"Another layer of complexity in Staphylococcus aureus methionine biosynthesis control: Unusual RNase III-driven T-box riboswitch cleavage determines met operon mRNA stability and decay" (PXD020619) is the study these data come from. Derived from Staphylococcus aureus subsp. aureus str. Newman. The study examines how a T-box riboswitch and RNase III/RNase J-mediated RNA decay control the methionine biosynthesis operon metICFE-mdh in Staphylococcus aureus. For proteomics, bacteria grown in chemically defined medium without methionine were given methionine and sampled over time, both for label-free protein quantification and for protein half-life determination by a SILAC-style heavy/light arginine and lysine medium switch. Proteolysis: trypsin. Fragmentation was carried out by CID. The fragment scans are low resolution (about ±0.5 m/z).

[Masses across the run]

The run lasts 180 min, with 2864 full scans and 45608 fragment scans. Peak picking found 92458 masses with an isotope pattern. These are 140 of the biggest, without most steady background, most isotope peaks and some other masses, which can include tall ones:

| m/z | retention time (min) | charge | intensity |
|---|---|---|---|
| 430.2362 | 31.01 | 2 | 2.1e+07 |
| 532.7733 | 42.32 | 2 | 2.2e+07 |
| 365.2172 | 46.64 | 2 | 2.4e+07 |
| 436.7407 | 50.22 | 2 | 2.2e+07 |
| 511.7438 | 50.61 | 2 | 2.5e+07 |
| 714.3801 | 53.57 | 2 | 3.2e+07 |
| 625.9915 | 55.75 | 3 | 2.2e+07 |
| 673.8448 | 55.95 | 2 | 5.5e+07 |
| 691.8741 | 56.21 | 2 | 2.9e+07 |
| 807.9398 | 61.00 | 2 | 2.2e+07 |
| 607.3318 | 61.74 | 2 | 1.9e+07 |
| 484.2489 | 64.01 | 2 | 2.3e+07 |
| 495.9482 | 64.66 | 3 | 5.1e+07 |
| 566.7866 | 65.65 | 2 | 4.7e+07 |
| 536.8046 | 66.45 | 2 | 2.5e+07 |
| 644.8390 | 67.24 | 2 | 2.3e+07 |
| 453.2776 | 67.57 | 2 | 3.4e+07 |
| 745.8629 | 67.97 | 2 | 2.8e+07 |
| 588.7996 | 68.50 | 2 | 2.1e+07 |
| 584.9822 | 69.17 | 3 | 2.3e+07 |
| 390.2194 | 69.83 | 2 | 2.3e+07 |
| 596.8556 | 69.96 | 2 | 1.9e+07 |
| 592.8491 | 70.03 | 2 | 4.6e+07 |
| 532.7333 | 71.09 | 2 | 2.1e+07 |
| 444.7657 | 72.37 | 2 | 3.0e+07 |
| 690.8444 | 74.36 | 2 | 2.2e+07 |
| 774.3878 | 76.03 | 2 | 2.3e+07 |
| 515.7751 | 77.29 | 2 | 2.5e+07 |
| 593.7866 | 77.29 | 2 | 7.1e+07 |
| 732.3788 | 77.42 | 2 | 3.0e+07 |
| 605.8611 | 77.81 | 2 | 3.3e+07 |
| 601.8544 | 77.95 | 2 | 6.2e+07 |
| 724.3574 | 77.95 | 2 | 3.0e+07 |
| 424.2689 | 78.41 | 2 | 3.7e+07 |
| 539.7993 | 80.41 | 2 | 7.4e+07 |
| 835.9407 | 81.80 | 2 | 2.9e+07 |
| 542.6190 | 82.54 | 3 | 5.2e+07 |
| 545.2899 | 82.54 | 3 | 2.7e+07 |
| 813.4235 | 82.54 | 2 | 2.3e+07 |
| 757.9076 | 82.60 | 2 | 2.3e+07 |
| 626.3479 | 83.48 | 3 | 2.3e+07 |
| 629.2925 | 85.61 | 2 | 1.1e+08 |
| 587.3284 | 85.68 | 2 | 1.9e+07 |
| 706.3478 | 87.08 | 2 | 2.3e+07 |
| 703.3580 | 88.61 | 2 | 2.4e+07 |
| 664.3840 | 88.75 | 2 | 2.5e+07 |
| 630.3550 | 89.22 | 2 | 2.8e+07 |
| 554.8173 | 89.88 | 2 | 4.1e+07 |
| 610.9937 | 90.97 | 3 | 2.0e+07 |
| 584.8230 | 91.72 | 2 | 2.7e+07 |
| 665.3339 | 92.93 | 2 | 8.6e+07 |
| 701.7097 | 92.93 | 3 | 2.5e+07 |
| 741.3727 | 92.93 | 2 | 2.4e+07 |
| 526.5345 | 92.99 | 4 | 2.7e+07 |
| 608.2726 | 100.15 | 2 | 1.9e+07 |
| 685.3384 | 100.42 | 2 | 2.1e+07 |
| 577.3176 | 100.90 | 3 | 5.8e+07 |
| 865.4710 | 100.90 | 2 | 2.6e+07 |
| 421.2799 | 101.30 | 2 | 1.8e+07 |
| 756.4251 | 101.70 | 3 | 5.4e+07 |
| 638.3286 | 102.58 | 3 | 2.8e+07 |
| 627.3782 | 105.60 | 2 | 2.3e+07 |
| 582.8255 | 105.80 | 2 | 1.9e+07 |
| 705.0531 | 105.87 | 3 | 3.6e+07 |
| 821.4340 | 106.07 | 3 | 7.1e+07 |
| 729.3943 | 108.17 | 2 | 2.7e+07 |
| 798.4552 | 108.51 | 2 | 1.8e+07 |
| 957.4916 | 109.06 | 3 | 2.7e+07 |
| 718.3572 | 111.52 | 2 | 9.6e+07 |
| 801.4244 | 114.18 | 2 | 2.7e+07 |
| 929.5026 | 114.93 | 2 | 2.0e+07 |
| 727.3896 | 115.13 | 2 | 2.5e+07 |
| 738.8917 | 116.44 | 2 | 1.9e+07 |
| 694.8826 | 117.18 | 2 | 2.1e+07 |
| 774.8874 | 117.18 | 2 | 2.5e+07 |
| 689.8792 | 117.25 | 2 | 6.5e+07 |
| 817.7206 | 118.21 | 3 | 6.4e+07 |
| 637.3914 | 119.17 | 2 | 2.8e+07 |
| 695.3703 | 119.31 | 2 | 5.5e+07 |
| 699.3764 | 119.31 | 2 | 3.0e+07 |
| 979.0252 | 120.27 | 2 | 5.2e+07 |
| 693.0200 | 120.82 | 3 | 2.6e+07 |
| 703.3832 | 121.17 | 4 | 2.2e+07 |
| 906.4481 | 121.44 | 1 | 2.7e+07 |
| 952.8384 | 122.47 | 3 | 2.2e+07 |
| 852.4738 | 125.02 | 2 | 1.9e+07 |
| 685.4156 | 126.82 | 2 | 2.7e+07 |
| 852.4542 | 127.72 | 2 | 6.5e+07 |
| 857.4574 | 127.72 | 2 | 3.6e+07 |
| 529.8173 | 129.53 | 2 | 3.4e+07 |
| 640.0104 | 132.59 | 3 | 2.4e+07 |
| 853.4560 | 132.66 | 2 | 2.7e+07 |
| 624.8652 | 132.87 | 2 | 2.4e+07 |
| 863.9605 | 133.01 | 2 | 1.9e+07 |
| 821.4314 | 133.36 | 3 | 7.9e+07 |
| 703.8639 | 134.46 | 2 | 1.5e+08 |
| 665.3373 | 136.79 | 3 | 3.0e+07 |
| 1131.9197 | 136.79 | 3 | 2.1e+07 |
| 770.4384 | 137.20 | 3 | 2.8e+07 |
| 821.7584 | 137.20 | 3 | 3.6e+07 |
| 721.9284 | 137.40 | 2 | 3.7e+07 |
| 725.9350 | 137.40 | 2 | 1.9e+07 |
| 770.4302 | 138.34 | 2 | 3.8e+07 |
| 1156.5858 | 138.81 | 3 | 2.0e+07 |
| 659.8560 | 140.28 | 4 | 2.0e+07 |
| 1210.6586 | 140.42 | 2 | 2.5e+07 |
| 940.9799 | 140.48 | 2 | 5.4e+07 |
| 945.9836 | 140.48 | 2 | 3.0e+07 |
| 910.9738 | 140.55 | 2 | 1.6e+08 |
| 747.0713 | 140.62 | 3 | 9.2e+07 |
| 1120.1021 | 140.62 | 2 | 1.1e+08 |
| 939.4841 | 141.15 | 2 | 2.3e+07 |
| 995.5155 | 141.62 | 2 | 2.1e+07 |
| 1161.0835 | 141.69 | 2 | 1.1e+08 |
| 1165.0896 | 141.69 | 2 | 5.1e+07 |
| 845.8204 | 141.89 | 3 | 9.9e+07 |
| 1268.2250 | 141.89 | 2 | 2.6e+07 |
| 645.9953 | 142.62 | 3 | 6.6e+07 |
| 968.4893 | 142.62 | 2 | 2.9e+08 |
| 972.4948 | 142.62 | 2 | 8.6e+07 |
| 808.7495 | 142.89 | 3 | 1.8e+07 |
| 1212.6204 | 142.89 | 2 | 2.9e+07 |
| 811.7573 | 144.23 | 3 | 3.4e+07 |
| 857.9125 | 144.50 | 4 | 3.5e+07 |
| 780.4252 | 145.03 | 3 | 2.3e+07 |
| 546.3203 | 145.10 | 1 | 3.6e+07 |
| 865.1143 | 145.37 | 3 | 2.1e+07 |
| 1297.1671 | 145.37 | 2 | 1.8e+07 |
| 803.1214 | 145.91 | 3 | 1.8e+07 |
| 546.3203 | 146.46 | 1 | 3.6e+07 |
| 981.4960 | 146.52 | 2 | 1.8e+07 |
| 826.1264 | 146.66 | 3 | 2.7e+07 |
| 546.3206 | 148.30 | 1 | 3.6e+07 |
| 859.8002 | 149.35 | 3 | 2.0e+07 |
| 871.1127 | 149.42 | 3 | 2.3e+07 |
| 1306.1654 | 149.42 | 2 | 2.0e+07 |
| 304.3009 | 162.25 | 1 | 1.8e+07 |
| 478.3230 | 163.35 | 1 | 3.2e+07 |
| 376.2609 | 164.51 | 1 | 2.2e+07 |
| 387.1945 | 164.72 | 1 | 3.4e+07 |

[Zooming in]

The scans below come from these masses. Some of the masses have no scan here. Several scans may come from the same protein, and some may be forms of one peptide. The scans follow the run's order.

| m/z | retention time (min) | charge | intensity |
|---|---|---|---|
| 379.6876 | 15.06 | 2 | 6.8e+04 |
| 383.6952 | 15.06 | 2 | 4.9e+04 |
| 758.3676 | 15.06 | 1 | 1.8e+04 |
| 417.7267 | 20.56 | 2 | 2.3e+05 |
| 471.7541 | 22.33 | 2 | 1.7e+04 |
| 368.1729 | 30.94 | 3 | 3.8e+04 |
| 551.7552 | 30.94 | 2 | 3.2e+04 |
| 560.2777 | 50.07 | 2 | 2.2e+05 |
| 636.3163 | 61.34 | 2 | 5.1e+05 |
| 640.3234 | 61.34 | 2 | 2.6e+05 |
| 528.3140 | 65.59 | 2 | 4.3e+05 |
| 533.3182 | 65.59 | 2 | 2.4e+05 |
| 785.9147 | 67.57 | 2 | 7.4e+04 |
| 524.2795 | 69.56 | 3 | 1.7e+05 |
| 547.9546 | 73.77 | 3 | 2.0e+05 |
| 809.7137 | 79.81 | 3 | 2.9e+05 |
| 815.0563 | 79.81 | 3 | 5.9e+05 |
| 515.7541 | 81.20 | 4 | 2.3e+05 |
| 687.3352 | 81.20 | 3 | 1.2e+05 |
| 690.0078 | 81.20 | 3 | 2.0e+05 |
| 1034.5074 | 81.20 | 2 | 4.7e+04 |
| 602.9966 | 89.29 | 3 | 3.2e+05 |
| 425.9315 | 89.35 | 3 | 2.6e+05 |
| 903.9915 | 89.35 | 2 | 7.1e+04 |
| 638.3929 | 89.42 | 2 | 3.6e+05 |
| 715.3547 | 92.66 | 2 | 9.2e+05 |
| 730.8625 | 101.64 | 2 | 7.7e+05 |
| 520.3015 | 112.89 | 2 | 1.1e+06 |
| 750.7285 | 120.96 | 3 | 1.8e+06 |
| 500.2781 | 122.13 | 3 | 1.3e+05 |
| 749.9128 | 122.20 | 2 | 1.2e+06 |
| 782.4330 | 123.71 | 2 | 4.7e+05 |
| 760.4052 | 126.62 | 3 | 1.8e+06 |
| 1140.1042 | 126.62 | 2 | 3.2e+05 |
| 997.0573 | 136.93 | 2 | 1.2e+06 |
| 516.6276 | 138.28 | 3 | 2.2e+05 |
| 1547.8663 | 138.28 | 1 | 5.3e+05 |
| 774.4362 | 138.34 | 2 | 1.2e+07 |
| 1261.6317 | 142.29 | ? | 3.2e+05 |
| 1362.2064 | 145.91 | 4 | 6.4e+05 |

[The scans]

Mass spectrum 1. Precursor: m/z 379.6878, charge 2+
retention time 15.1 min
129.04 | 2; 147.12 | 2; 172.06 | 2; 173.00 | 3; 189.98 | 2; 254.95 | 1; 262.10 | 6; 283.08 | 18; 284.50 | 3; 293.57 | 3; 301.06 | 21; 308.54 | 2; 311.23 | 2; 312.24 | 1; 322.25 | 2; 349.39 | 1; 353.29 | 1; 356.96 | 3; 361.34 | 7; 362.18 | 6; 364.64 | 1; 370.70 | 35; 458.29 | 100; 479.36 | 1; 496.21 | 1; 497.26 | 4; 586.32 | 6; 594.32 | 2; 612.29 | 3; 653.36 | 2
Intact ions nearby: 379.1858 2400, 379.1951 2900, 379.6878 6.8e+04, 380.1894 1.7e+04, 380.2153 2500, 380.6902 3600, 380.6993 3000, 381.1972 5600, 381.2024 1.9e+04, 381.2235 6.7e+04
Annotation: 147.12 = y1, 173.00 = b2, 262.10 = y2, 283.08 = b3-H2O, 293.57 = y5^2, 301.06 = b3, 322.25 = y6^2, 361.34 = y3, 370.70 = precursor-H2O^2, 458.29 = y4, 497.26 = b5, 586.32 = y5, 612.29 = b6
Proposed peptide: DGQPVDK
Posterior probability: 99%
From: Thioredoxin (trxA, P0A0K6)

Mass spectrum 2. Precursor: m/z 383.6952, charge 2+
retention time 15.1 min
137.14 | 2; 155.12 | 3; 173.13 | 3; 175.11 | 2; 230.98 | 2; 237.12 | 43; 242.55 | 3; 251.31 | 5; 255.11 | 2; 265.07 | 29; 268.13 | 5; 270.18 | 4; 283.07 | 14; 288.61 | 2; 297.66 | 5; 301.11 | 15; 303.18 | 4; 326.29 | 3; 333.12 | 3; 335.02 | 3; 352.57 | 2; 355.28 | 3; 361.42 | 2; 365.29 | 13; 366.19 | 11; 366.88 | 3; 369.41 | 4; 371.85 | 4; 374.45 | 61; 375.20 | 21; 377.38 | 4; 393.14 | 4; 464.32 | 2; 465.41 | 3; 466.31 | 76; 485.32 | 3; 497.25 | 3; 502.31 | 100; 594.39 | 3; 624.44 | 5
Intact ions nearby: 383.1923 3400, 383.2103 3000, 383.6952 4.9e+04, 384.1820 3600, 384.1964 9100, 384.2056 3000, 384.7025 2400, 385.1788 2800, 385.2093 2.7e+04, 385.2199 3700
Against scan 1, this peptide measures about 8.01 Da heavier. Shared peaks include scan 1's b2, b3 and b5. Moved by the same mass: that scan's y2 to 270.18, y4 to 466.31, y5 to 594.39.
Annotation: 137.14 = y1-H2O, 173.13 = b2, 270.18 = y2, 283.07 = b3-H2O, 301.11 = b3, 374.45 = precursor-H2O^2, 466.31 = y4, 497.25 = b5, 594.39 = y5
Proposed peptide: DGQPVDK[Label:13C(6)15N(2)]
Posterior probability: 99%
From: Thioredoxin (trxA, P0A0K6)

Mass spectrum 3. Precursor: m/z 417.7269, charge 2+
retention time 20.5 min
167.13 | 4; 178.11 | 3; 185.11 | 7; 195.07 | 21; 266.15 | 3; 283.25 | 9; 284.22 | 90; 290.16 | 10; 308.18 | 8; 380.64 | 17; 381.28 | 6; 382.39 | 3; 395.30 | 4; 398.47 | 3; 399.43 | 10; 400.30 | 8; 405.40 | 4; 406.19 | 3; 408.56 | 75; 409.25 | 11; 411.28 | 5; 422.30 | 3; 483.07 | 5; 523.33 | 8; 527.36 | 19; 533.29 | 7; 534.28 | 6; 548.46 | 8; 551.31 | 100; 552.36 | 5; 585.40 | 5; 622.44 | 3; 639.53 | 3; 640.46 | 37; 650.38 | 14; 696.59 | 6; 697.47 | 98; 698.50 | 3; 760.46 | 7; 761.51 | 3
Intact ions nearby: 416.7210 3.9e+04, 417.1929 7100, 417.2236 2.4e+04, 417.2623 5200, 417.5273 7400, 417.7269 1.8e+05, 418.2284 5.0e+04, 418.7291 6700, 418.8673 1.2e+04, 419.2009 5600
Annotation: 185.11 = y1, 195.07 = b2, 266.15 = y2-H2O, 284.22 = y2, 290.16 = b3-H2O, 308.18 = b3, 395.30 = y3-H2O, 408.56 = precursor-H2O^2, 422.30 = b4, 523.33 = a5, 527.36 = y4, 533.29 = b5-H2O, 551.31 = b5, 552.36 = b5 isotope, 640.46 = y5, 650.38 = b6, 697.47 = y6, 698.50 = y6 isotope
Proposed peptide: HGLNEVR[Label:13C(6)15N(4)]
Posterior probability: 99%
From: Aspartate carbamoyltransferase catalytic subunit (pyrB, A6QGA1)

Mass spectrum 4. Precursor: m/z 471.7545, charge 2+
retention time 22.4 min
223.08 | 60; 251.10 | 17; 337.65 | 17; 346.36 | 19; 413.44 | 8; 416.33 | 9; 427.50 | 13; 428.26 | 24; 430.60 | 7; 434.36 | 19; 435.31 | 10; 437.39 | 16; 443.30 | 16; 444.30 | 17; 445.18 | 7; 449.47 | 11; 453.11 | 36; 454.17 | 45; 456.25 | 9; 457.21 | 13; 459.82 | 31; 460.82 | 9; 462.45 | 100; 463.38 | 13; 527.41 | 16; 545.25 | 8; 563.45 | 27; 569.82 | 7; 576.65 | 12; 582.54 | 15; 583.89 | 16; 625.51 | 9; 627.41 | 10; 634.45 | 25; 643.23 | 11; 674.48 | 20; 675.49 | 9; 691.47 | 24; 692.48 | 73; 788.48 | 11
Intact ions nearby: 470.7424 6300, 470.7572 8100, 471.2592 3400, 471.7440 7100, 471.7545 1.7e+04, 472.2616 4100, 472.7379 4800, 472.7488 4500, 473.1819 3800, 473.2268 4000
Annotation: 223.08 = a2, 251.10 = b2, 416.33 = y3-H2O, 428.26 = y6^2, 434.36 = y3, 462.45 = precursor-H2O^2, 545.25 = y4-H2O, 563.45 = y4, 674.48 = y5-H2O, 675.49 = y5-H2O isotope, 692.48 = y5, 788.48 = b6
Proposed peptide: SYEEIR[Label:13C(6)15N(4)]K[Label:13C(6)15N(2)]
Posterior probability: 99%
From: ATP-dependent zinc metalloprotease FtsH (ftsH, A0A0H3KEJ6)

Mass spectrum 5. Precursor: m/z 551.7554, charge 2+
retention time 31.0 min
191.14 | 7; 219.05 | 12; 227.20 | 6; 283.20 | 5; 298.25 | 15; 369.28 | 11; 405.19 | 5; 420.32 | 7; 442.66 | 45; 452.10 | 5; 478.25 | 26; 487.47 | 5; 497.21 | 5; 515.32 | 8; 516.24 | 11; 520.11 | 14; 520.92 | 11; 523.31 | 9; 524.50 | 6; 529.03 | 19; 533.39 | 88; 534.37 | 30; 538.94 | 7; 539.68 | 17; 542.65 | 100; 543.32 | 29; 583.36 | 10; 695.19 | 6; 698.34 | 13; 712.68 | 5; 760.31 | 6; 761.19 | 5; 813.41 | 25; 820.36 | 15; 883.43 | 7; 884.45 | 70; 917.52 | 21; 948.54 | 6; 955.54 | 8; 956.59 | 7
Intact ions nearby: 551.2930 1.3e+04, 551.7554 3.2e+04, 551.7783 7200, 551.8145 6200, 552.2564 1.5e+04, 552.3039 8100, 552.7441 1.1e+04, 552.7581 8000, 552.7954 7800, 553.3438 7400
Annotation: 191.14 = a2, 219.05 = b2, 283.20 = y2, 405.19 = b4, 420.32 = y3, 442.66 = y7^2, 478.25 = y8^2, 520.11 = b5, 542.65 = precursor-H2O^2, 583.36 = y4, 698.34 = y5, 813.41 = y6, 820.36 = b7, 884.45 = y7, 948.54 = b8, 955.54 = y8, 956.59 = y8 isotope
Proposed peptide: FAADDYHQK[Label:13C(6)15N(2)]
Posterior probability: 99%
From: Aspartate carbamoyltransferase catalytic subunit (pyrB, A6QGA1)

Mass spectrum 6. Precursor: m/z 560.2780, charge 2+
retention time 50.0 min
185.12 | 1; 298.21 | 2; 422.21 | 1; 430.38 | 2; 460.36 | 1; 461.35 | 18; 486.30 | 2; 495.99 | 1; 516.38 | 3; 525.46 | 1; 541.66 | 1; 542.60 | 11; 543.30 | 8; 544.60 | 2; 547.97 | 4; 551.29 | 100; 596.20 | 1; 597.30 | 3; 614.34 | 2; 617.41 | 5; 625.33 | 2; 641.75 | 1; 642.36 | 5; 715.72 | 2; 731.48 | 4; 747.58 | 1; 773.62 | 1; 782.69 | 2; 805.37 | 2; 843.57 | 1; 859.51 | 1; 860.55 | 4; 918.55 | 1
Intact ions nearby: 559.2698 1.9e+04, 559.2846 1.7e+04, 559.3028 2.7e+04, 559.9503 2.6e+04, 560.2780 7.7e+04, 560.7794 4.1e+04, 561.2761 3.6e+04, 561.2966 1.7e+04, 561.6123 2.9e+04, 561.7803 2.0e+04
Annotation: 298.21 = y2, 461.35 = y3, 551.29 = precursor-H2O^2, 617.41 = y5, 642.36 = b6-NH3, 731.48 = y6, 860.55 = y7
Proposed peptide: QMENGVYLR[Label:13C(6)15N(4)]
Posterior probability: 99%
From: Aspartate carbamoyltransferase catalytic subunit (pyrB, A6QGA1)

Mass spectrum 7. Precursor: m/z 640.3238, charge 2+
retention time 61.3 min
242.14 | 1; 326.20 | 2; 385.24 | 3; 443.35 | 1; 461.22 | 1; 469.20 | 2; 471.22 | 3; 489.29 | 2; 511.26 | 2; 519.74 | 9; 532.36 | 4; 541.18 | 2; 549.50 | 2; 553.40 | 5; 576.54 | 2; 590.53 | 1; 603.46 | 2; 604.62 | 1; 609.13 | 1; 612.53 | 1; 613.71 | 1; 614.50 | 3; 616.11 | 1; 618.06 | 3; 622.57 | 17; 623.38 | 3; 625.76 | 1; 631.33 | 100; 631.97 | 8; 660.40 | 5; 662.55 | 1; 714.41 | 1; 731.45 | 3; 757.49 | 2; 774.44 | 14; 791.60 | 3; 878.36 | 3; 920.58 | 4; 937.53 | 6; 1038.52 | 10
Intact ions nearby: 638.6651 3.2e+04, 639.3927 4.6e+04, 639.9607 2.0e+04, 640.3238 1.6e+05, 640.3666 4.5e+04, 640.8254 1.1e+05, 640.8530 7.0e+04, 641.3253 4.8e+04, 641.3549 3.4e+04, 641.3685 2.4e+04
Annotation: 326.20 = b3-NH3, 385.24 = y3, 519.74 = y8^2, 532.36 = y4, 631.33 = precursor-H2O^2, 660.40 = y5, 731.45 = b6-NH3, 774.44 = y6, 878.36 = b7-NH3, 920.58 = y7-NH3, 937.53 = y7, 1038.52 = y8
Proposed peptide: QLTYNQFTEK[Label:13C(6)15N(2)]
Posterior probability: 99%
From: ATP-dependent zinc metalloprotease FtsH (ftsH, A0A0H3KEJ6)

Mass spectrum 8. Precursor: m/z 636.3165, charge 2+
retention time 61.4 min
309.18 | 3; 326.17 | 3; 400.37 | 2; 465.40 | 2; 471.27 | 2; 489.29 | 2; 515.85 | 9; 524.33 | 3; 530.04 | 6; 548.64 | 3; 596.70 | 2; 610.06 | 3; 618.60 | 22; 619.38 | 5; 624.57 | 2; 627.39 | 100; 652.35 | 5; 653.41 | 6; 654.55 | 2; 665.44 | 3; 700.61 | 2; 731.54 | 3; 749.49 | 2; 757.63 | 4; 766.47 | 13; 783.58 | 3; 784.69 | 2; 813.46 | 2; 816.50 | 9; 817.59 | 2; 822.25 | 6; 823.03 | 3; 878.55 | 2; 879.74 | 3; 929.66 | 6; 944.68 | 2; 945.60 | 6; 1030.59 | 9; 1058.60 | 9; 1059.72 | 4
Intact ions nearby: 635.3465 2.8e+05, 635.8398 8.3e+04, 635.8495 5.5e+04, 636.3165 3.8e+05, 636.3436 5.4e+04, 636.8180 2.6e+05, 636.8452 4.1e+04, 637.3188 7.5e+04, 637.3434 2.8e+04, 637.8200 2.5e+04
Compared with scan 7, the neutral mass is about 8.01 Da lighter. Moved by the same mass: scan 7's y4 to 524.33, y5 to 652.35, y6 to 766.47, y7 to 929.66, y8 to 1030.59.
Annotation: 326.17 = b3-NH3, 489.29 = b4-NH3, 515.85 = y8^2, 524.33 = y4, 627.39 = precursor-H2O^2, 652.35 = y5, 749.49 = y6-NH3, 766.47 = y6, 878.55 = b7-NH3, 929.66 = y7, 1030.59 = y8
Proposed peptide: QLTYNQFTEK
Posterior probability: 99%
From: ATP-dependent zinc metalloprotease FtsH (ftsH, A0A0H3KEJ6)

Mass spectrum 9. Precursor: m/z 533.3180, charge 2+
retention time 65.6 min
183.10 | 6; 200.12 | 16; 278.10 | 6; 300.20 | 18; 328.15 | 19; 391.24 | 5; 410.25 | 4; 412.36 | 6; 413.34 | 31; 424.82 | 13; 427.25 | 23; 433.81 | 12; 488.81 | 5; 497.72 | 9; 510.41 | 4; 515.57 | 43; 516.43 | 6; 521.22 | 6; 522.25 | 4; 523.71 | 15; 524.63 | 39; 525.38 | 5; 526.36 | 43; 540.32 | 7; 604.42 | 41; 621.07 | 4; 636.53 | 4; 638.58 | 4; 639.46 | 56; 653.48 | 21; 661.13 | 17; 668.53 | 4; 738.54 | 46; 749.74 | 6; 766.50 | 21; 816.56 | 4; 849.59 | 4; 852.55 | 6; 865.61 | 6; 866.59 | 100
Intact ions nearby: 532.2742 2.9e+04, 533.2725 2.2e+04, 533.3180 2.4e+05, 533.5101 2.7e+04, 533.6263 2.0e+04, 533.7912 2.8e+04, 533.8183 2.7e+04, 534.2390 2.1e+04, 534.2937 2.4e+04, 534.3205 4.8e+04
Annotation: 183.10 = b2-NH3, 200.12 = b2, 300.20 = y2 or a3, 328.15 = b3, 410.25 = b4-NH3, 413.34 = y3, 424.82 = y7-H2O^2, 427.25 = b4, 433.81 = y7^2, 488.81 = y8-H2O^2, 497.72 = y8^2, 524.63 = precursor-H2O^2, 526.36 = y4, 540.32 = b5, 636.53 = b6-NH3, 639.46 = y5, 653.48 = b6, 738.54 = y6, 766.50 = b7, 849.59 = y7-NH3, 866.59 = y7
Proposed peptide: AQQVLLIDR[Label:13C(6)15N(4)]
Posterior probability: 99%
From: SpoU rRNA Methylase family protein (NWMN_1048, A0A0H3KFV4)

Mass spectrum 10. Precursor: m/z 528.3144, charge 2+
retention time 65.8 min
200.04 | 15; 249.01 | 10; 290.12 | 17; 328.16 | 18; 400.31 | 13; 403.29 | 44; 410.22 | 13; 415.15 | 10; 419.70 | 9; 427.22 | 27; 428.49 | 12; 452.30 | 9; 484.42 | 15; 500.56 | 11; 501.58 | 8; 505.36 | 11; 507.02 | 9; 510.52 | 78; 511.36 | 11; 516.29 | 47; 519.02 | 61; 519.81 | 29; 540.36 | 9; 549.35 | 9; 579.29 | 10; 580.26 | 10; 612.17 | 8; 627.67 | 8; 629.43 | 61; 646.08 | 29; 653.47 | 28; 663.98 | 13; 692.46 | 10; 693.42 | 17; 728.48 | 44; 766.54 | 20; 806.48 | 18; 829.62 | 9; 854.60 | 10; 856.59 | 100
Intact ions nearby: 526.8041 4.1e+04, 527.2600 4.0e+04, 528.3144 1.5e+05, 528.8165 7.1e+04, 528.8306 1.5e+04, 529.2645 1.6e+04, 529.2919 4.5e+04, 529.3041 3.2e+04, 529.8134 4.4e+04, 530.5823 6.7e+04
Against scan 9, the neutral mass is about 10.01 Da lighter. The peaks in common include that scan's b2, b3, b4, b5, b6 and b7. Shifted by that mass: that scan's y3 to 403.29, y4 to 516.29, y5 to 629.43, y6 to 728.48, y7 to 856.59.
Annotation: 200.04 = b2, 290.12 = y2, 328.16 = b3, 403.29 = y3, 410.22 = b4-NH3, 427.22 = b4, 516.29 = y4, 519.02 = precursor-H2O^2, 540.36 = b5, 629.43 = y5, 653.47 = b6, 728.48 = y6, 766.54 = b7, 856.59 = y7
Proposed peptide: AQQVLLIDR
Posterior probability: 99%
From: SpoU rRNA Methylase family protein (NWMN_1048, A0A0H3KFV4)

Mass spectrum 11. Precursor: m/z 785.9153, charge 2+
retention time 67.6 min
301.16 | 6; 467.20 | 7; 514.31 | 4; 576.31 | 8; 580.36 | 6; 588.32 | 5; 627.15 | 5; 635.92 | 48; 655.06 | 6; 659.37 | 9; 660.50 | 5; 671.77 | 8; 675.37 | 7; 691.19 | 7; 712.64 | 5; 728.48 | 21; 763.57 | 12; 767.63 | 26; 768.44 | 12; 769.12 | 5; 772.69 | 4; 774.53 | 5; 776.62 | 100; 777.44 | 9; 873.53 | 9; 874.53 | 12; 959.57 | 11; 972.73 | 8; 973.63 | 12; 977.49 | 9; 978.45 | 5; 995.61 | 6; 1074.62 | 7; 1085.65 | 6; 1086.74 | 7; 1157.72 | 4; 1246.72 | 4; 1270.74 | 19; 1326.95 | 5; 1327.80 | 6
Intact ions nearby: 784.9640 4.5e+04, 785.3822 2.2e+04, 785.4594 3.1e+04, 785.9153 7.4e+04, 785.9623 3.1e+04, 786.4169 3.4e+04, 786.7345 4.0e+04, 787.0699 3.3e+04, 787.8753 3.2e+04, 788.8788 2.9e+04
Against scan 1, the neutral mass is about 812.46 Da heavier. Shared peaks include that scan's b3. Shifted by that mass, divided by the ion's charge: that scan's y1 to 959.57 (y8 here), y2 to 1074.62 (y9 here), y4 to 1270.74 (y11 here), y6^2 to 728.48 (y13^2 here).
Annotation: 301.16 = b3, 576.31 = y5, 635.92 = y11^2, 675.37 = y6, 728.48 = y13^2, 774.53 = y7, 776.62 = precursor-H2O^2, 959.57 = y8, 977.49 = b9-H2O, 995.61 = b9, 1074.62 = y9, 1270.74 = y11, 1327.80 = b12
Proposed peptide: DGQPVDK[Carbamidomethyl]VVGFQPK
Posterior probability: 70%
Close rivals: other [30%]
From: Thioredoxin (trxA, P0A0K6), if the peptide is right

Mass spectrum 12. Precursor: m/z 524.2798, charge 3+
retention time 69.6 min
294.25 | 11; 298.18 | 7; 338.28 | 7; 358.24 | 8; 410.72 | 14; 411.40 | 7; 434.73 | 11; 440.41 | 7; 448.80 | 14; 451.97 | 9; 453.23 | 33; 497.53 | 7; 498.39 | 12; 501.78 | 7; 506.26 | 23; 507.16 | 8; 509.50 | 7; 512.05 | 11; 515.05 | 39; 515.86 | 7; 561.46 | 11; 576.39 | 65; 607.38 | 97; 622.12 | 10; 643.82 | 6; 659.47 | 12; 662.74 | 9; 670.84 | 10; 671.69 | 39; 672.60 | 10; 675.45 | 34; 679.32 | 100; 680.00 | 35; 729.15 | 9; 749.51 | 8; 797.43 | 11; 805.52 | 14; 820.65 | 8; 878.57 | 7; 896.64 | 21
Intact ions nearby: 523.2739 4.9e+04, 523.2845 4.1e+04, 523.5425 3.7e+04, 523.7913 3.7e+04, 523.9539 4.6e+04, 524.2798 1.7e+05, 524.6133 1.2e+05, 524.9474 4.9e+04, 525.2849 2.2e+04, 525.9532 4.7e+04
Annotation: 338.28 = y6^2, 358.24 = b3, 448.80 = b8^2, 451.97 = y8^2, 498.39 = b9^2, 509.50 = y9^2, 576.39 = y5, 607.38 = y11^2, 671.69 = y12^2, 675.45 = y6, 797.43 = b7, 878.57 = b8-H2O, 896.64 = b8
Proposed peptide: [Carbamidomethyl]-DGQPVDKVVGFQPK
Posterior probability: 50%
Close rivals: D[Carbamidomethyl]GQPVDKVVGFQPK [10%]; other [40%]
The fragments leave the site open.
From: Thioredoxin (trxA, P0A0K6), if the peptide is right

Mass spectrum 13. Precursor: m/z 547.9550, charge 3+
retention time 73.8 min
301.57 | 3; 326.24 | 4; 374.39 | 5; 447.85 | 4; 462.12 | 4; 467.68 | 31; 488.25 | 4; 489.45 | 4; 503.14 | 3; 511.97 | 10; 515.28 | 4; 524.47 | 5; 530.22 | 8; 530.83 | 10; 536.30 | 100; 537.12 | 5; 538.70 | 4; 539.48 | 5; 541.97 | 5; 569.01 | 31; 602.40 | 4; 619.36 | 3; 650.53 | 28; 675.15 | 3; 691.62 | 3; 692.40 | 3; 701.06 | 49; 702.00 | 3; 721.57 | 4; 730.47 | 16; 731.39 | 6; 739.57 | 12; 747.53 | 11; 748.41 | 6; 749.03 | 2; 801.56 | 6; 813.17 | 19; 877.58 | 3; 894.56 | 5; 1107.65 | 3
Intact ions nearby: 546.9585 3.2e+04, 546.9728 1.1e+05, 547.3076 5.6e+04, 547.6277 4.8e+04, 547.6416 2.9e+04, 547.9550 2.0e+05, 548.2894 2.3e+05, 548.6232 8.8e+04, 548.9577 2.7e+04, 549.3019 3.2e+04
Against scan 7, this peptide measures about 362.21 Da heavier. Moved by the same mass, divided by the ion's charge: scan 7's y3 to 747.53 (y6 here), y4 to 894.56 (y7 here), y8^2 to 701.06 (y11^2 here).
Annotation: 326.24 = b3-NH3, 374.39 = y6^2, 447.85 = y7^2, 467.68 = y11^3, 488.25 = b4-H2O, 511.97 = y8^2, 569.01 = y9^2, 602.40 = b5-H2O, 650.53 = y10^2, 701.06 = y11^2, 730.47 = y6-NH3 or b6-H2O, 739.57 = b12-H2O^2, 747.53 = y6, 894.56 = y7, 1107.65 = b9-H2O
Proposed peptide: QLTYNQFTEKLEK
Posterior probability: 99%
From: ATP-dependent zinc metalloprotease FtsH (ftsH, A0A0H3KEJ6)

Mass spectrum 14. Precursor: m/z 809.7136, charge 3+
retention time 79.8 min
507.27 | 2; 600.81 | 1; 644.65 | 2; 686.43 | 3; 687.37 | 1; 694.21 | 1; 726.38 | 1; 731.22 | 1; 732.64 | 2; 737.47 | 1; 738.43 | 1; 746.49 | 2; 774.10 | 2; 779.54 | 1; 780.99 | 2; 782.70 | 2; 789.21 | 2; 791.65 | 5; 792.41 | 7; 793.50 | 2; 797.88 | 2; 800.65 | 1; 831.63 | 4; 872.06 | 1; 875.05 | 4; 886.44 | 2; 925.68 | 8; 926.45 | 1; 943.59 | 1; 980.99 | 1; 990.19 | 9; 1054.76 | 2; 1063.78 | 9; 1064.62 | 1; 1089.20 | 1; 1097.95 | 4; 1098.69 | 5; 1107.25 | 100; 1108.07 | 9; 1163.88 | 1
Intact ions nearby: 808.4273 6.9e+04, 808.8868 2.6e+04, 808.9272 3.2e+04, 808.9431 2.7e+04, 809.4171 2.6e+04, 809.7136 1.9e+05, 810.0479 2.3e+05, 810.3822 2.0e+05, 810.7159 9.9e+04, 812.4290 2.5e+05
Annotation: 686.43 = y5, 687.37 = y5 isotope, 780.99 = y14^2, 831.63 = y15^2, 875.05 = y16^2, 886.44 = y7, 925.68 = y17^2, 990.19 = y18^2, 1063.78 = y19^2, 1097.95 = y20-H2O^2, 1107.25 = y20^2
Proposed peptide: TISFETSTSSVSKGESLYDTC[Carbamidomethyl]K
Posterior probability: 99%
From: Aspartate carbamoyltransferase catalytic subunit (pyrB, A6QGA1)

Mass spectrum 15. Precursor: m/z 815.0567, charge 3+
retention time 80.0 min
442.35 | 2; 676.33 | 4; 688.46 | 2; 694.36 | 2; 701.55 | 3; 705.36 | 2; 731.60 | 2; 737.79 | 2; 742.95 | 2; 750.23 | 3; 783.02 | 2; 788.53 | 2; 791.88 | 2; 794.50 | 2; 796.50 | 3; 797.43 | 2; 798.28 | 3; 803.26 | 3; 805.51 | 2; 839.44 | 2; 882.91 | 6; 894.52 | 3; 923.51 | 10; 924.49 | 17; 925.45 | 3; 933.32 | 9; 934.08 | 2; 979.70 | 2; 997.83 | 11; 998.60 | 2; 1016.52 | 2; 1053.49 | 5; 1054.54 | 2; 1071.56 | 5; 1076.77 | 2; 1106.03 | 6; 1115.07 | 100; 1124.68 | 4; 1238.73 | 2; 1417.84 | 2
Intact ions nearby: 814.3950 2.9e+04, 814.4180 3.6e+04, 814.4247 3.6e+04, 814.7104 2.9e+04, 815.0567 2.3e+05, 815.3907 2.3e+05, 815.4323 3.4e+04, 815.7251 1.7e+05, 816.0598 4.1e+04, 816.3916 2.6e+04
Relative to scan 14, the neutral mass is about 16.03 Da heavier. Moved by the same mass, divided by the ion's charge: that scan's y16^2 to 882.91, y17^2 to 933.32, y18^2 to 997.83, y19^2 to 1071.56, y20^2 to 1115.07.
Annotation: 676.33 = y5-H2O, 694.36 = y5, 882.91 = y16^2, 894.52 = y7, 924.49 = y17-H2O^2, 933.32 = y17^2, 997.83 = y18^2, 1071.56 = y19^2, 1106.03 = y20-H2O^2, 1115.07 = y20^2
Proposed peptide: TISFETSTSSVSK[Label:13C(6)15N(2)]GESLYDTC[Carbamidomethyl]K[Label:13C(6)15N(2)]
Posterior probability: 90%
From: Aspartate carbamoyltransferase catalytic subunit (pyrB, A6QGA1)

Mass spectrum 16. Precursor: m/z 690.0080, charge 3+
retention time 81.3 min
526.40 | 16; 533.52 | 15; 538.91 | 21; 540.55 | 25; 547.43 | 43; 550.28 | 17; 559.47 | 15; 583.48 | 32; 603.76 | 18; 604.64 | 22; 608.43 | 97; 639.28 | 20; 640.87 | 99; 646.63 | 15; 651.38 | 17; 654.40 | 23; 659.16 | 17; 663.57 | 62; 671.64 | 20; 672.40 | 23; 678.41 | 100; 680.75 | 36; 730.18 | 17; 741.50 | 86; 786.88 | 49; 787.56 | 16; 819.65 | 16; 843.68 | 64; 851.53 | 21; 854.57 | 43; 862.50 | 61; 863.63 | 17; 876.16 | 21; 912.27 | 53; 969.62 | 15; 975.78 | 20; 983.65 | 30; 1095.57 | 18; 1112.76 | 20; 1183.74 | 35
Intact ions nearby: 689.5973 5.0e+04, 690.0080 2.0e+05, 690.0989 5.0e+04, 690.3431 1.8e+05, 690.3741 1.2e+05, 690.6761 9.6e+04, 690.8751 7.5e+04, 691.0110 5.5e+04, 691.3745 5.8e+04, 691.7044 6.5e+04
Annotation: 547.43 = b9^2, 559.47 = y4, 608.43 = y15^3, 646.63 = y16^3, 786.88 = y13^2, 819.65 = b14^2, 843.68 = y14^2, 862.50 = y7, 863.63 = y7 isotope, 876.16 = b15^2, 912.27 = y15^2, 975.78 = y8, 1112.76 = y9
Proposed peptide: MNHLLSMEHLSTDQIYK[Label:13C(6)15N(2)]
Posterior probability: 99%
From: Aspartate carbamoyltransferase catalytic subunit (pyrB, A6QGA1)

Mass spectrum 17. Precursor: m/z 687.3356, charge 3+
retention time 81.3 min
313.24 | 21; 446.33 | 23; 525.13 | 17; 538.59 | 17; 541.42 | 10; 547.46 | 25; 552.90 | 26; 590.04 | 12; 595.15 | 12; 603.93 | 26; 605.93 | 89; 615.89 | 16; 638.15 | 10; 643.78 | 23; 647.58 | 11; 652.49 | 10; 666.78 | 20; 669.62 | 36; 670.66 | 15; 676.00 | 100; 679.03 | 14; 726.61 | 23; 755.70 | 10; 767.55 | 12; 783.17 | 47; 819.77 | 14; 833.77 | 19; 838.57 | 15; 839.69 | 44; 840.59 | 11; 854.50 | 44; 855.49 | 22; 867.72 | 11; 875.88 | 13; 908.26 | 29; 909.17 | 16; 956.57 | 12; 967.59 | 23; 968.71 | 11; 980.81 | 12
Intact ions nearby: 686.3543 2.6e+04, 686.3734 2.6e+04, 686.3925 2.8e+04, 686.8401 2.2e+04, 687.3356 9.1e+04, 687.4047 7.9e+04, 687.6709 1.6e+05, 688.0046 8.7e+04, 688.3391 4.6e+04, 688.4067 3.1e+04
Relative to scan 16, this peptide measures about 8.02 Da lighter. Recurring here: that scan's b9^2, b14^2 and b15^2. Shifted by that mass, divided by the ion's charge: that scan's y7 to 854.50, y8 to 967.59, y13^2 to 783.17, y14^2 to 839.69, y15^2 to 908.26.
Annotation: 547.46 = b9^2, 552.90 = y9^2, 603.93 = b10^2, 605.93 = y15^3, 647.58 = b11^2, 726.61 = y12^2, 755.70 = b13^2, 767.55 = y6, 783.17 = y13^2, 819.77 = b14^2, 839.69 = y14^2, 854.50 = y7, 855.49 = y7 isotope, 875.88 = b15^2, 908.26 = y15^2, 956.57 = b8, 967.59 = y8, 968.71 = y8 isotope
Proposed peptide: MNHLLSMEHLSTDQIYK
Posterior probability: 99%
From: Aspartate carbamoyltransferase catalytic subunit (pyrB, A6QGA1)

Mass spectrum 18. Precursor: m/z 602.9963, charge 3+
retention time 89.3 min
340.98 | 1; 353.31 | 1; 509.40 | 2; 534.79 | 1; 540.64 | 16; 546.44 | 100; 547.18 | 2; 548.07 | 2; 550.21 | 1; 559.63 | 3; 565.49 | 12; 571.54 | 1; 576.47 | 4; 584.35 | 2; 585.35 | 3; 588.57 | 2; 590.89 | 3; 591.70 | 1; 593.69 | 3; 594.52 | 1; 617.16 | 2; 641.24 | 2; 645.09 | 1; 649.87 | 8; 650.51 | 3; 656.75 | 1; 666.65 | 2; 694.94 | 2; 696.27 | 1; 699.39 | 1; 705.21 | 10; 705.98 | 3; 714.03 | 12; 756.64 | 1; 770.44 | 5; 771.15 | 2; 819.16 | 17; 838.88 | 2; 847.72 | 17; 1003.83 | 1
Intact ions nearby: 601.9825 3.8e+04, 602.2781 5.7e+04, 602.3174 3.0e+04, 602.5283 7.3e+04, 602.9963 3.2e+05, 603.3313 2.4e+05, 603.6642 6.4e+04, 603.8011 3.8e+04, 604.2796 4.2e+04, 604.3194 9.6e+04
Annotation: 540.64 = y15-H2O^3 or y15-NH3^3, 565.49 = y16^3, 576.47 = y11^2, 649.87 = y12^2, 705.21 = y13-H2O^2 or y13-NH3^2, 714.03 = y13^2, 770.44 = y14^2, 819.16 = y15^2, 847.72 = y16^2
Proposed peptide: LGPLQFGHSNGQVFLGK[Label:13C(6)15N(2)]
Posterior probability: 99%
From: ATP-dependent zinc metalloprotease FtsH (ftsH, A0A0H3KEJ6)

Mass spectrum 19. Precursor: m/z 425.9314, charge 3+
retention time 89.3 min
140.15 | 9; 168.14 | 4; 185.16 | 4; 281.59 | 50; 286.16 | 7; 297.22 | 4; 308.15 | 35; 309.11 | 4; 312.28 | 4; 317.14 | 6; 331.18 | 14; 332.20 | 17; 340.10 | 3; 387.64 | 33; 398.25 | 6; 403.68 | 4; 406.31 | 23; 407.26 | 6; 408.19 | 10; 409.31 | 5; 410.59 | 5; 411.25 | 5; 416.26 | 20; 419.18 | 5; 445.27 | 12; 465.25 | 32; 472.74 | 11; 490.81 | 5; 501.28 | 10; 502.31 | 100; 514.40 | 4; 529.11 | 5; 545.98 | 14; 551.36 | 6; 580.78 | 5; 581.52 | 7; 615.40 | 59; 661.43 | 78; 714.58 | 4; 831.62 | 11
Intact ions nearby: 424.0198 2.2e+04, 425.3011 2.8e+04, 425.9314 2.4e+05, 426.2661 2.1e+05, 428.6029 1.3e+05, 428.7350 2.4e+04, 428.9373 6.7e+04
Annotation: 281.59 = b5^2, 308.15 = y7^2, 331.18 = b6^2, 332.20 = y4, 387.64 = b7^2, 406.31 = y9^2, 416.26 = b8^2, 445.27 = y5, 465.25 = b4, 472.74 = b9^2, 501.28 = b10^2, 502.31 = y6, 615.40 = y7, 661.43 = b6, 714.58 = y8, 831.62 = b8
Proposed peptide: HLTIPVIGIGAGK
Posterior probability: 99%
From: 3-methyl-2-oxobutanoate hydroxymethyltransferase (panB, A6QK86)

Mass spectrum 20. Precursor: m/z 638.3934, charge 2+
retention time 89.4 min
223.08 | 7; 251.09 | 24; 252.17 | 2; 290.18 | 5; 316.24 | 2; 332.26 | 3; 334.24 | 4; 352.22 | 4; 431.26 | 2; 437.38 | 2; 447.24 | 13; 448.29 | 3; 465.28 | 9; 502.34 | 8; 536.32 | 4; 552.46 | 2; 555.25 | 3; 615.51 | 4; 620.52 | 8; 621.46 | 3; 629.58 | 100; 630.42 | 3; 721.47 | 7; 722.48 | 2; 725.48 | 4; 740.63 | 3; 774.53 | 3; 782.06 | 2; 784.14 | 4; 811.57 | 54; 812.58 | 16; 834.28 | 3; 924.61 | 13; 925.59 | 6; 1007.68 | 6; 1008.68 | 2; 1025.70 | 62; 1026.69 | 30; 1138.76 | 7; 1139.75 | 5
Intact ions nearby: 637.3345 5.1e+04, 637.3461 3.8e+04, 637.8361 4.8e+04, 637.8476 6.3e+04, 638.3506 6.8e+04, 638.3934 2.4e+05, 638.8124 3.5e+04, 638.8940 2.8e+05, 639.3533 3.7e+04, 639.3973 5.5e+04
Same neutral mass as scan 19, in a different charge state and at about the same time. Shared peaks include that scan's b4, y4, y6 and y7.
Annotation: 251.09 = b2, 332.26 = y4, 334.24 = b3-H2O, 352.22 = b3, 437.38 = a4, 447.24 = b4-H2O, 465.28 = b4, 502.34 = y6, 615.51 = y7, 629.58 = precursor-H2O^2, 774.53 = b7, 811.57 = y9, 812.58 = y9 isotope, 924.61 = y10, 925.59 = y10 isotope, 1007.68 = y11-H2O, 1025.70 = y11, 1026.69 = y11 isotope, 1138.76 = y12, 1139.75 = y12 isotope
Proposed peptide: HLTIPVIGIGAGK
Posterior probability: 99%
From: 3-methyl-2-oxobutanoate hydroxymethyltransferase (panB, A6QK86)

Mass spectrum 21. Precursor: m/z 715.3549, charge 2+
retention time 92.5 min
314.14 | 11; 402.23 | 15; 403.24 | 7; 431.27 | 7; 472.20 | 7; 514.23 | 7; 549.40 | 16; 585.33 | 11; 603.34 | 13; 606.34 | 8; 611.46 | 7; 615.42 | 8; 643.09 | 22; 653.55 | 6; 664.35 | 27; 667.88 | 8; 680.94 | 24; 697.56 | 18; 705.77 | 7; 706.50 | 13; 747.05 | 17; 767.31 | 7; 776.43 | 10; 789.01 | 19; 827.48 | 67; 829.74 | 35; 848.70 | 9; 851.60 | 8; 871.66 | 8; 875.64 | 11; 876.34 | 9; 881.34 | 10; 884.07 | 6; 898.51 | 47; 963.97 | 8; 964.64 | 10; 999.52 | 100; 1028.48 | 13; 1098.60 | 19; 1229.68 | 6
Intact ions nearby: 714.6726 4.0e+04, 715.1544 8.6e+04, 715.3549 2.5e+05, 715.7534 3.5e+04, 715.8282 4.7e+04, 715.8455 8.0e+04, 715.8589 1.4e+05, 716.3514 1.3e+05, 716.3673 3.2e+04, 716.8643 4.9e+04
Annotation: 314.14 = b3-H2O, 402.23 = y4, 431.27 = b4, 514.23 = b5-H2O, 549.40 = y5, 585.33 = b6-H2O, 603.34 = b6, 606.34 = y11-H2O^2, 615.42 = y11^2, 664.35 = y6, 706.50 = precursor-H2O^2, 827.48 = y7, 881.34 = b8, 898.51 = y8, 999.52 = y9, 1028.48 = b9, 1098.60 = y10, 1229.68 = y11
Proposed peptide: ISMVTAYDFPSAK
Posterior probability: 99%
From: 3-methyl-2-oxobutanoate hydroxymethyltransferase (panB, A6QK86)

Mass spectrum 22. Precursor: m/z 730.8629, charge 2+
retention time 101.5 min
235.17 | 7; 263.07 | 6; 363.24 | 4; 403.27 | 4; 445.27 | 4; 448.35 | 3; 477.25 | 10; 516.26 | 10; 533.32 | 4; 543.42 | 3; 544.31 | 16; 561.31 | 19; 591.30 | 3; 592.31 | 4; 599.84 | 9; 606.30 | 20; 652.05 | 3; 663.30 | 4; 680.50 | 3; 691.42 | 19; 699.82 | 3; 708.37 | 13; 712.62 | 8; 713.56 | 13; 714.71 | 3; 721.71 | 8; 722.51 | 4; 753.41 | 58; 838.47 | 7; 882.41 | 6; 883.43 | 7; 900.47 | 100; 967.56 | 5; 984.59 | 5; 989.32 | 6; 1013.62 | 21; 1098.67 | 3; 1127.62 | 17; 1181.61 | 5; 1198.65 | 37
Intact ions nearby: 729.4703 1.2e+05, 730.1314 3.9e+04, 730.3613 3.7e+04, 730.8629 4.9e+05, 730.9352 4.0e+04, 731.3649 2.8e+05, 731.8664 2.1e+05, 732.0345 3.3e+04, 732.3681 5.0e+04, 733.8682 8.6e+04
Annotation: 235.17 = a2, 263.07 = b2, 363.24 = y3, 448.35 = b4, 477.25 = y4, 533.32 = a5, 543.42 = b5-H2O, 544.31 = b5-NH3, 561.31 = b5, 599.84 = y10^2, 606.30 = y5, 680.50 = a6, 691.42 = b6-NH3, 708.37 = b6, 753.41 = y6, 838.47 = b7-NH3, 882.41 = y7-H2O, 883.43 = y7-NH3, 900.47 = y7, 967.56 = b8-NH3, 984.59 = b8, 1013.62 = y8, 1098.67 = b9, 1127.62 = y9, 1181.61 = y10-NH3, 1198.65 = y10
Proposed peptide: YVANLFFENSTR
Posterior probability: 99%
From: Aspartate carbamoyltransferase catalytic subunit (pyrB, A6QGA1)

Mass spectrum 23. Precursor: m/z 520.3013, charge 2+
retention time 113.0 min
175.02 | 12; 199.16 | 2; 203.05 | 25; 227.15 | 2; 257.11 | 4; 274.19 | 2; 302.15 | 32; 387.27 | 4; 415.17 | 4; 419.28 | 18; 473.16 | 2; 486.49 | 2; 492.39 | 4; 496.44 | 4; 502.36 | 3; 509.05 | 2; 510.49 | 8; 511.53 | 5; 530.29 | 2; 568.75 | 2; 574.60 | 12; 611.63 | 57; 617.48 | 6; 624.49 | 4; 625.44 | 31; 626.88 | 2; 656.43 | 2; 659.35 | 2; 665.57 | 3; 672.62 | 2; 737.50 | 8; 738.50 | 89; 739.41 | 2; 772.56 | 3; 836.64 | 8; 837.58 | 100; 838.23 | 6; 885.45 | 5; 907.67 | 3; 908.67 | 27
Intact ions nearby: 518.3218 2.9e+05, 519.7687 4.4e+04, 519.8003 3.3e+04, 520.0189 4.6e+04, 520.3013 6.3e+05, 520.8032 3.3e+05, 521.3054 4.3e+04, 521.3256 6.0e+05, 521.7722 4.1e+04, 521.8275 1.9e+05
Annotation: 175.02 = a2, 203.05 = b2, 302.15 = b3, 387.27 = a4, 415.17 = b4, 419.28 = y7^2, 492.39 = y4-H2O, 502.36 = a5, 510.49 = y4, 530.29 = b5, 625.44 = y5, 659.35 = b6, 738.50 = y6, 739.41 = y6 isotope, 772.56 = b7, 837.58 = y7, 885.45 = b8, 908.67 = y8
Proposed peptide: MAVIDELLK[Label:13C(6)15N(2)]
Posterior probability: 99%
From: Aspartate carbamoyltransferase catalytic subunit (pyrB, A6QGA1)

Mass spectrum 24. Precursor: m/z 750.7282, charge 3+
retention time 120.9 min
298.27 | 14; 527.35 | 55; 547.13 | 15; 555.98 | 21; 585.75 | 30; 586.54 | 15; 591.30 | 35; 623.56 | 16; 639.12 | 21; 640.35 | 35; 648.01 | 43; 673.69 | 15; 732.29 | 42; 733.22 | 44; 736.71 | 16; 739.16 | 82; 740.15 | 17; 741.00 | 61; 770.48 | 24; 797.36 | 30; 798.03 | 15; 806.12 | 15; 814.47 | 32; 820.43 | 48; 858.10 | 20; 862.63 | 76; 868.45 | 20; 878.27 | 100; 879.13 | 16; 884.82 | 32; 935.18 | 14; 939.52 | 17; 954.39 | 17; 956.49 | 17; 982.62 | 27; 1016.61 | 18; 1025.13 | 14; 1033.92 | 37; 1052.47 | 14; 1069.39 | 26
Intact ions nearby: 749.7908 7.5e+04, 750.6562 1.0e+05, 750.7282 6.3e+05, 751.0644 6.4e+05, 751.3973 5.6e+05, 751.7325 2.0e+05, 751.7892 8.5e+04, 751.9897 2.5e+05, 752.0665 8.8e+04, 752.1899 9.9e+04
Annotation: 527.35 = b11^2, 555.98 = b12^2, 591.30 = y6, 640.35 = b14^2, 982.62 = b10, 1069.39 = y10
Proposed peptide: TLLARAVAGEAGAPFFSISGSDL
Posterior probability: 50%
Close rivals: other [50%]
From: a variant or close relative of ATP-dependent zinc metalloprotease FtsH (ftsH, A0A0H3KEJ6), if the peptide is right

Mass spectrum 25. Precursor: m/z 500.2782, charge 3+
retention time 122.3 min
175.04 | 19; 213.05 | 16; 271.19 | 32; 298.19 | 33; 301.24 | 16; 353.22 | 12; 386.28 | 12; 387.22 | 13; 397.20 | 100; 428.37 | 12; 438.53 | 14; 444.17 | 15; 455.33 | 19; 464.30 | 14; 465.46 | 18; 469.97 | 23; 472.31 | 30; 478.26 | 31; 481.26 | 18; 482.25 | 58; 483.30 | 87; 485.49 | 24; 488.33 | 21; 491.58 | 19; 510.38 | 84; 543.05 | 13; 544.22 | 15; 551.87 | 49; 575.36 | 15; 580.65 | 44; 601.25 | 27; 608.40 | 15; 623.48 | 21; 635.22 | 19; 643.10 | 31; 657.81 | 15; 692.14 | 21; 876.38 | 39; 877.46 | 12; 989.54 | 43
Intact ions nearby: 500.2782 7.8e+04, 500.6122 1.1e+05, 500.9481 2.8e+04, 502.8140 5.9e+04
Annotation: 298.19 = y2, 301.24 = b6^2, 397.20 = y3, 478.26 = y8^2, 510.38 = y4, 544.22 = b5, 551.87 = b10^2, 601.25 = b6 or b11^2, 623.48 = y5, 643.10 = y11^2, 657.81 = b12^2, 876.38 = b8, 877.46 = b8 isotope, 989.54 = b9
Proposed peptide: TLESIGC[Carbamidomethyl]DLLVIR[Label:13C(6)15N(4)]
Posterior probability: 99%
From: Aspartate carbamoyltransferase catalytic subunit (pyrB, A6QGA1)

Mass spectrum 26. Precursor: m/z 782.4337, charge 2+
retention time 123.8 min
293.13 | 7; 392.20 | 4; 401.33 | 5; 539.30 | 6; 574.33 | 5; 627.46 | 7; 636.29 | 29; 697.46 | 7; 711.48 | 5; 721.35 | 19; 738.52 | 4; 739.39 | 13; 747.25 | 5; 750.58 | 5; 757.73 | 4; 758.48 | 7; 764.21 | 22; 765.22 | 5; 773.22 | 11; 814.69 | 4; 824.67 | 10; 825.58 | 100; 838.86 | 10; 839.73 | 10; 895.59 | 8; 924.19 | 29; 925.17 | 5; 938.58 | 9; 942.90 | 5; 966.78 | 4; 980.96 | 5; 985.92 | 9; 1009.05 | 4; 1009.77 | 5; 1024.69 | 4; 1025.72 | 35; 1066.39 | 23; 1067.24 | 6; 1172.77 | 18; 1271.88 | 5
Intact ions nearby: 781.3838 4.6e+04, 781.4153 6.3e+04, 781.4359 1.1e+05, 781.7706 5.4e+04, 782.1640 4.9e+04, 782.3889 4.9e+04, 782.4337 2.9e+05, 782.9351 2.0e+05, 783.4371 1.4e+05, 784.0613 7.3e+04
Annotation: 293.13 = b2, 392.20 = b3, 401.33 = y3, 539.30 = b4, 627.46 = y5, 636.29 = y11^2, 721.35 = b6-H2O, 739.39 = b6, 773.22 = precursor-H2O^2, 825.58 = y7, 938.58 = y8, 1025.72 = y9, 1172.77 = y10, 1271.88 = y11
Proposed peptide: YEVM[Oxidation]SIPTLIVFK[Label:13C(6)15N(2)]
Posterior probability: 99%
From: Thioredoxin (trxA, P0A0K6)

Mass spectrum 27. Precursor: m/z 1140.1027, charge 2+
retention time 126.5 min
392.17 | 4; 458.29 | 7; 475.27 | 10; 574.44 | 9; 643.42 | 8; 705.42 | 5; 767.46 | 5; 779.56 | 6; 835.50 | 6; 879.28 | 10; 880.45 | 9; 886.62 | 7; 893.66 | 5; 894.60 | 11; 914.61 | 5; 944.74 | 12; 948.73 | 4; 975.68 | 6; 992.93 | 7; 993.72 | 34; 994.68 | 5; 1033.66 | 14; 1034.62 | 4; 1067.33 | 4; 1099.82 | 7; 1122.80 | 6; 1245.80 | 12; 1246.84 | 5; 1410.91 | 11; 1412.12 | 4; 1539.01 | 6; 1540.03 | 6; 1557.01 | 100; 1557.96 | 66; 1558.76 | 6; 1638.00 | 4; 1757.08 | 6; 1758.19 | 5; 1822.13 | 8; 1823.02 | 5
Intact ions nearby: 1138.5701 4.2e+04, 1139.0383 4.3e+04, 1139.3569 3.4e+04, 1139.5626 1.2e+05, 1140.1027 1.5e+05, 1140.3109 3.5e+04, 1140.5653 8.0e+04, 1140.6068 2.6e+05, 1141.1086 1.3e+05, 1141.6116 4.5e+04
Annotation: 392.17 = b3, 458.29 = y4, 643.42 = y6, 705.42 = b6-H2O, 835.50 = y15^2, 879.28 = y16^2, 886.62 = y8, 893.66 = a8, 944.74 = y17^2, 1033.66 = y9, 1034.62 = b9, 1067.33 = b19^2, 1245.80 = y11, 1539.01 = y14-H2O, 1557.01 = y14, 1557.96 = y14 isotope, 1757.08 = y16, 1758.19 = y16 isotope, 1822.13 = b16, 1823.02 = b16 isotope
Proposed peptide: YEVMSIPTLIVFKDGQPVDK
Posterior probability: 99%
From: Thioredoxin (trxA, P0A0K6)

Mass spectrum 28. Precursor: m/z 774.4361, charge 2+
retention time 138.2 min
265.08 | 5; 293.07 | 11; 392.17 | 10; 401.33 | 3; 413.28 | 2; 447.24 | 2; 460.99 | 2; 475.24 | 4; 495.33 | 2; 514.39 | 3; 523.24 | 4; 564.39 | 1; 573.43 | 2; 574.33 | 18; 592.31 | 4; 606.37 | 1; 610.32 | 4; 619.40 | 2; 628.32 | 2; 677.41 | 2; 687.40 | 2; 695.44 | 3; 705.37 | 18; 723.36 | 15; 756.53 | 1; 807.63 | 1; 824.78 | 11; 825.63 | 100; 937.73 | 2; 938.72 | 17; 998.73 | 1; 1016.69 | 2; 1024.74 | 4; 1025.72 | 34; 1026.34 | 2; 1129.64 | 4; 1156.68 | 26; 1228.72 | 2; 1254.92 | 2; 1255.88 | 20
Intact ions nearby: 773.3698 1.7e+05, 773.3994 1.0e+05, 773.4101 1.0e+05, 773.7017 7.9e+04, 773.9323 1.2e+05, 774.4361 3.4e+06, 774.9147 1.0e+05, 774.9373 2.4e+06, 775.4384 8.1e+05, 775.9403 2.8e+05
Against scan 26, this peptide measures about 16.00 Da lighter. Shared peaks include scan 26's b2, b3, y3, y7, y8 and y9. Shifted by that mass, divided by the ion's charge: scan 26's b4 to 523.24, b6 to 723.36, y10 to 1156.68, y11 to 1255.88, y11^2 to 628.32.
Annotation: 265.08 = a2, 293.07 = b2, 392.17 = b3, 401.33 = y3, 514.39 = y4, 523.24 = b4, 592.31 = b5-H2O, 610.32 = b5, 619.40 = y11-H2O^2, 628.32 = y11^2, 695.44 = a6, 705.37 = b6-H2O, 723.36 = b6, 825.63 = y7, 938.72 = y8, 1025.72 = y9, 1129.64 = b10-H2O, 1156.68 = y10, 1228.72 = b11-H2O, 1255.88 = y11
Proposed peptide: YEVMSIPTLIVFK[Label:13C(6)15N(2)]
Posterior probability: 99%
From: Thioredoxin (trxA, P0A0K6)

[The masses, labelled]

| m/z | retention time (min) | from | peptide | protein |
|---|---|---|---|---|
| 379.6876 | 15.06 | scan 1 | DGQPVDK | trxA |
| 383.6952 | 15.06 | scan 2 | DGQPVDK[Label:13C(6)15N(2)] | trxA |
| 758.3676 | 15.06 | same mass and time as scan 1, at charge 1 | DGQPVDK | trxA |
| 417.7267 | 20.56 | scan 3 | HGLNEVR[Label:13C(6)15N(4)] | pyrB |
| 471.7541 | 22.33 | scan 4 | SYEEIR[Label:13C(6)15N(4)]K[Label:13C(6)15N(2)] | ftsH |
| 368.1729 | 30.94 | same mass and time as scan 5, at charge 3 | FAADDYHQK[Label:13C(6)15N(2)] | pyrB |
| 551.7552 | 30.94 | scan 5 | FAADDYHQK[Label:13C(6)15N(2)] | pyrB |
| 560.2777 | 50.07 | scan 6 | QMENGVYLR[Label:13C(6)15N(4)] | pyrB |
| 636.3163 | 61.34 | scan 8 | QLTYNQFTEK | ftsH |
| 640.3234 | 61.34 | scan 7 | QLTYNQFTEK[Label:13C(6)15N(2)] | ftsH |
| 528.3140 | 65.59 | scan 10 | AQQVLLIDR | SpoU rRNA Methylase family protein (A0A0H3KFV4) |
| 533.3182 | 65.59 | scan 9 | AQQVLLIDR[Label:13C(6)15N(4)] | SpoU rRNA Methylase family protein (A0A0H3KFV4) |
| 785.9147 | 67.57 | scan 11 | DGQPVDK[Carbamidomethyl]VVGFQPK (uncertain) | trxA, if the peptide is right |
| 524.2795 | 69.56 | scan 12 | [Carbamidomethyl]-DGQPVDKVVGFQPK (uncertain) | trxA, if the peptide is right |
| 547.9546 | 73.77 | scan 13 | QLTYNQFTEKLEK | ftsH |
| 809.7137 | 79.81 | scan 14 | TISFETSTSSVSKGESLYDTC[Carbamidomethyl]K | pyrB |
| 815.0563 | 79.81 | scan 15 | TISFETSTSSVSK[Label:13C(6)15N(2)]GESLYDTC[Carbamidomethyl]K[Label:13C(6)15N(2)] | pyrB |
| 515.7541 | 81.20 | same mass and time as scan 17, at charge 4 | MNHLLSMEHLSTDQIYK | pyrB |
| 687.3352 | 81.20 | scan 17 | MNHLLSMEHLSTDQIYK | pyrB |
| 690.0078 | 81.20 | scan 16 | MNHLLSMEHLSTDQIYK[Label:13C(6)15N(2)] | pyrB |
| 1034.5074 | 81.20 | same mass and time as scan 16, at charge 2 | MNHLLSMEHLSTDQIYK[Label:13C(6)15N(2)] | pyrB |
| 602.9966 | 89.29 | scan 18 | LGPLQFGHSNGQVFLGK[Label:13C(6)15N(2)] | ftsH |
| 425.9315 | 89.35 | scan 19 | HLTIPVIGIGAGK | panB |
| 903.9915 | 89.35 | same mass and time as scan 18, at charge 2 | LGPLQFGHSNGQVFLGK[Label:13C(6)15N(2)] | ftsH |
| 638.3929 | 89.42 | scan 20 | HLTIPVIGIGAGK | panB |
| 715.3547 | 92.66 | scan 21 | ISMVTAYDFPSAK | panB |
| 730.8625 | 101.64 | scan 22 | YVANLFFENSTR | pyrB |
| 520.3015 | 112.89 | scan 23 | MAVIDELLK[Label:13C(6)15N(2)] | pyrB |
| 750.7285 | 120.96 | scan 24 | TLLARAVAGEAGAPFFSISGSDL (uncertain) | a variant or close relative of ftsH, if the peptide is right |
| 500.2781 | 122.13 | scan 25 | TLESIGC[Carbamidomethyl]DLLVIR[Label:13C(6)15N(4)] | pyrB |
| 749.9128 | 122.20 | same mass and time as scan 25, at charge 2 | TLESIGC[Carbamidomethyl]DLLVIR[Label:13C(6)15N(4)] | pyrB |
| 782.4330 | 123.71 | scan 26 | YEVM[Oxidation]SIPTLIVFK[Label:13C(6)15N(2)] | trxA |
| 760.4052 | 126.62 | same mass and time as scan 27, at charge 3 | YEVMSIPTLIVFKDGQPVDK | trxA |
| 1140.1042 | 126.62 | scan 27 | YEVMSIPTLIVFKDGQPVDK | trxA |
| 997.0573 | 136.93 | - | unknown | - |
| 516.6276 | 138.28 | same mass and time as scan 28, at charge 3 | YEVMSIPTLIVFK[Label:13C(6)15N(2)] | trxA |
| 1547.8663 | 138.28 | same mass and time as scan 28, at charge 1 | YEVMSIPTLIVFK[Label:13C(6)15N(2)] | trxA |
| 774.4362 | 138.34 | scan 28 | YEVMSIPTLIVFK[Label:13C(6)15N(2)] | trxA |
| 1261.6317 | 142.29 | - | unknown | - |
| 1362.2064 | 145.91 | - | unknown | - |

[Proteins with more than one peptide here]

- Scans 1, 2, 26, 27 and 28: 3 peptides of Thioredoxin (trxA, P0A0K6). These scans cover residues 67-86 of its 104 residues. Scans 11 and 12 may belong here too.
- Scans 3, 5, 6, 14, 15, 16, 17, 22, 23 and 25: 8 peptides of Aspartate carbamoyltransferase catalytic subunit (pyrB, A6QGA1). These scans cover residues 1-17, 39-50, 66-100, 224-239 and 276-293 of its 293 residues.
- Scans 4, 7, 8, 13 and 18: 4 peptides of ATP-dependent zinc metalloprotease FtsH (ftsH, A0A0H3KEJ6). These scans cover residues 34-46, 524-540 and 635-641 of its 697 residues. Scan 24 may belong here too.
- Scans 19, 20 and 21: 2 peptides of 3-methyl-2-oxobutanoate hydroxymethyltransferase (panB, A6QK86). These scans cover residues 17-29 and 192-204 of its 272 residues.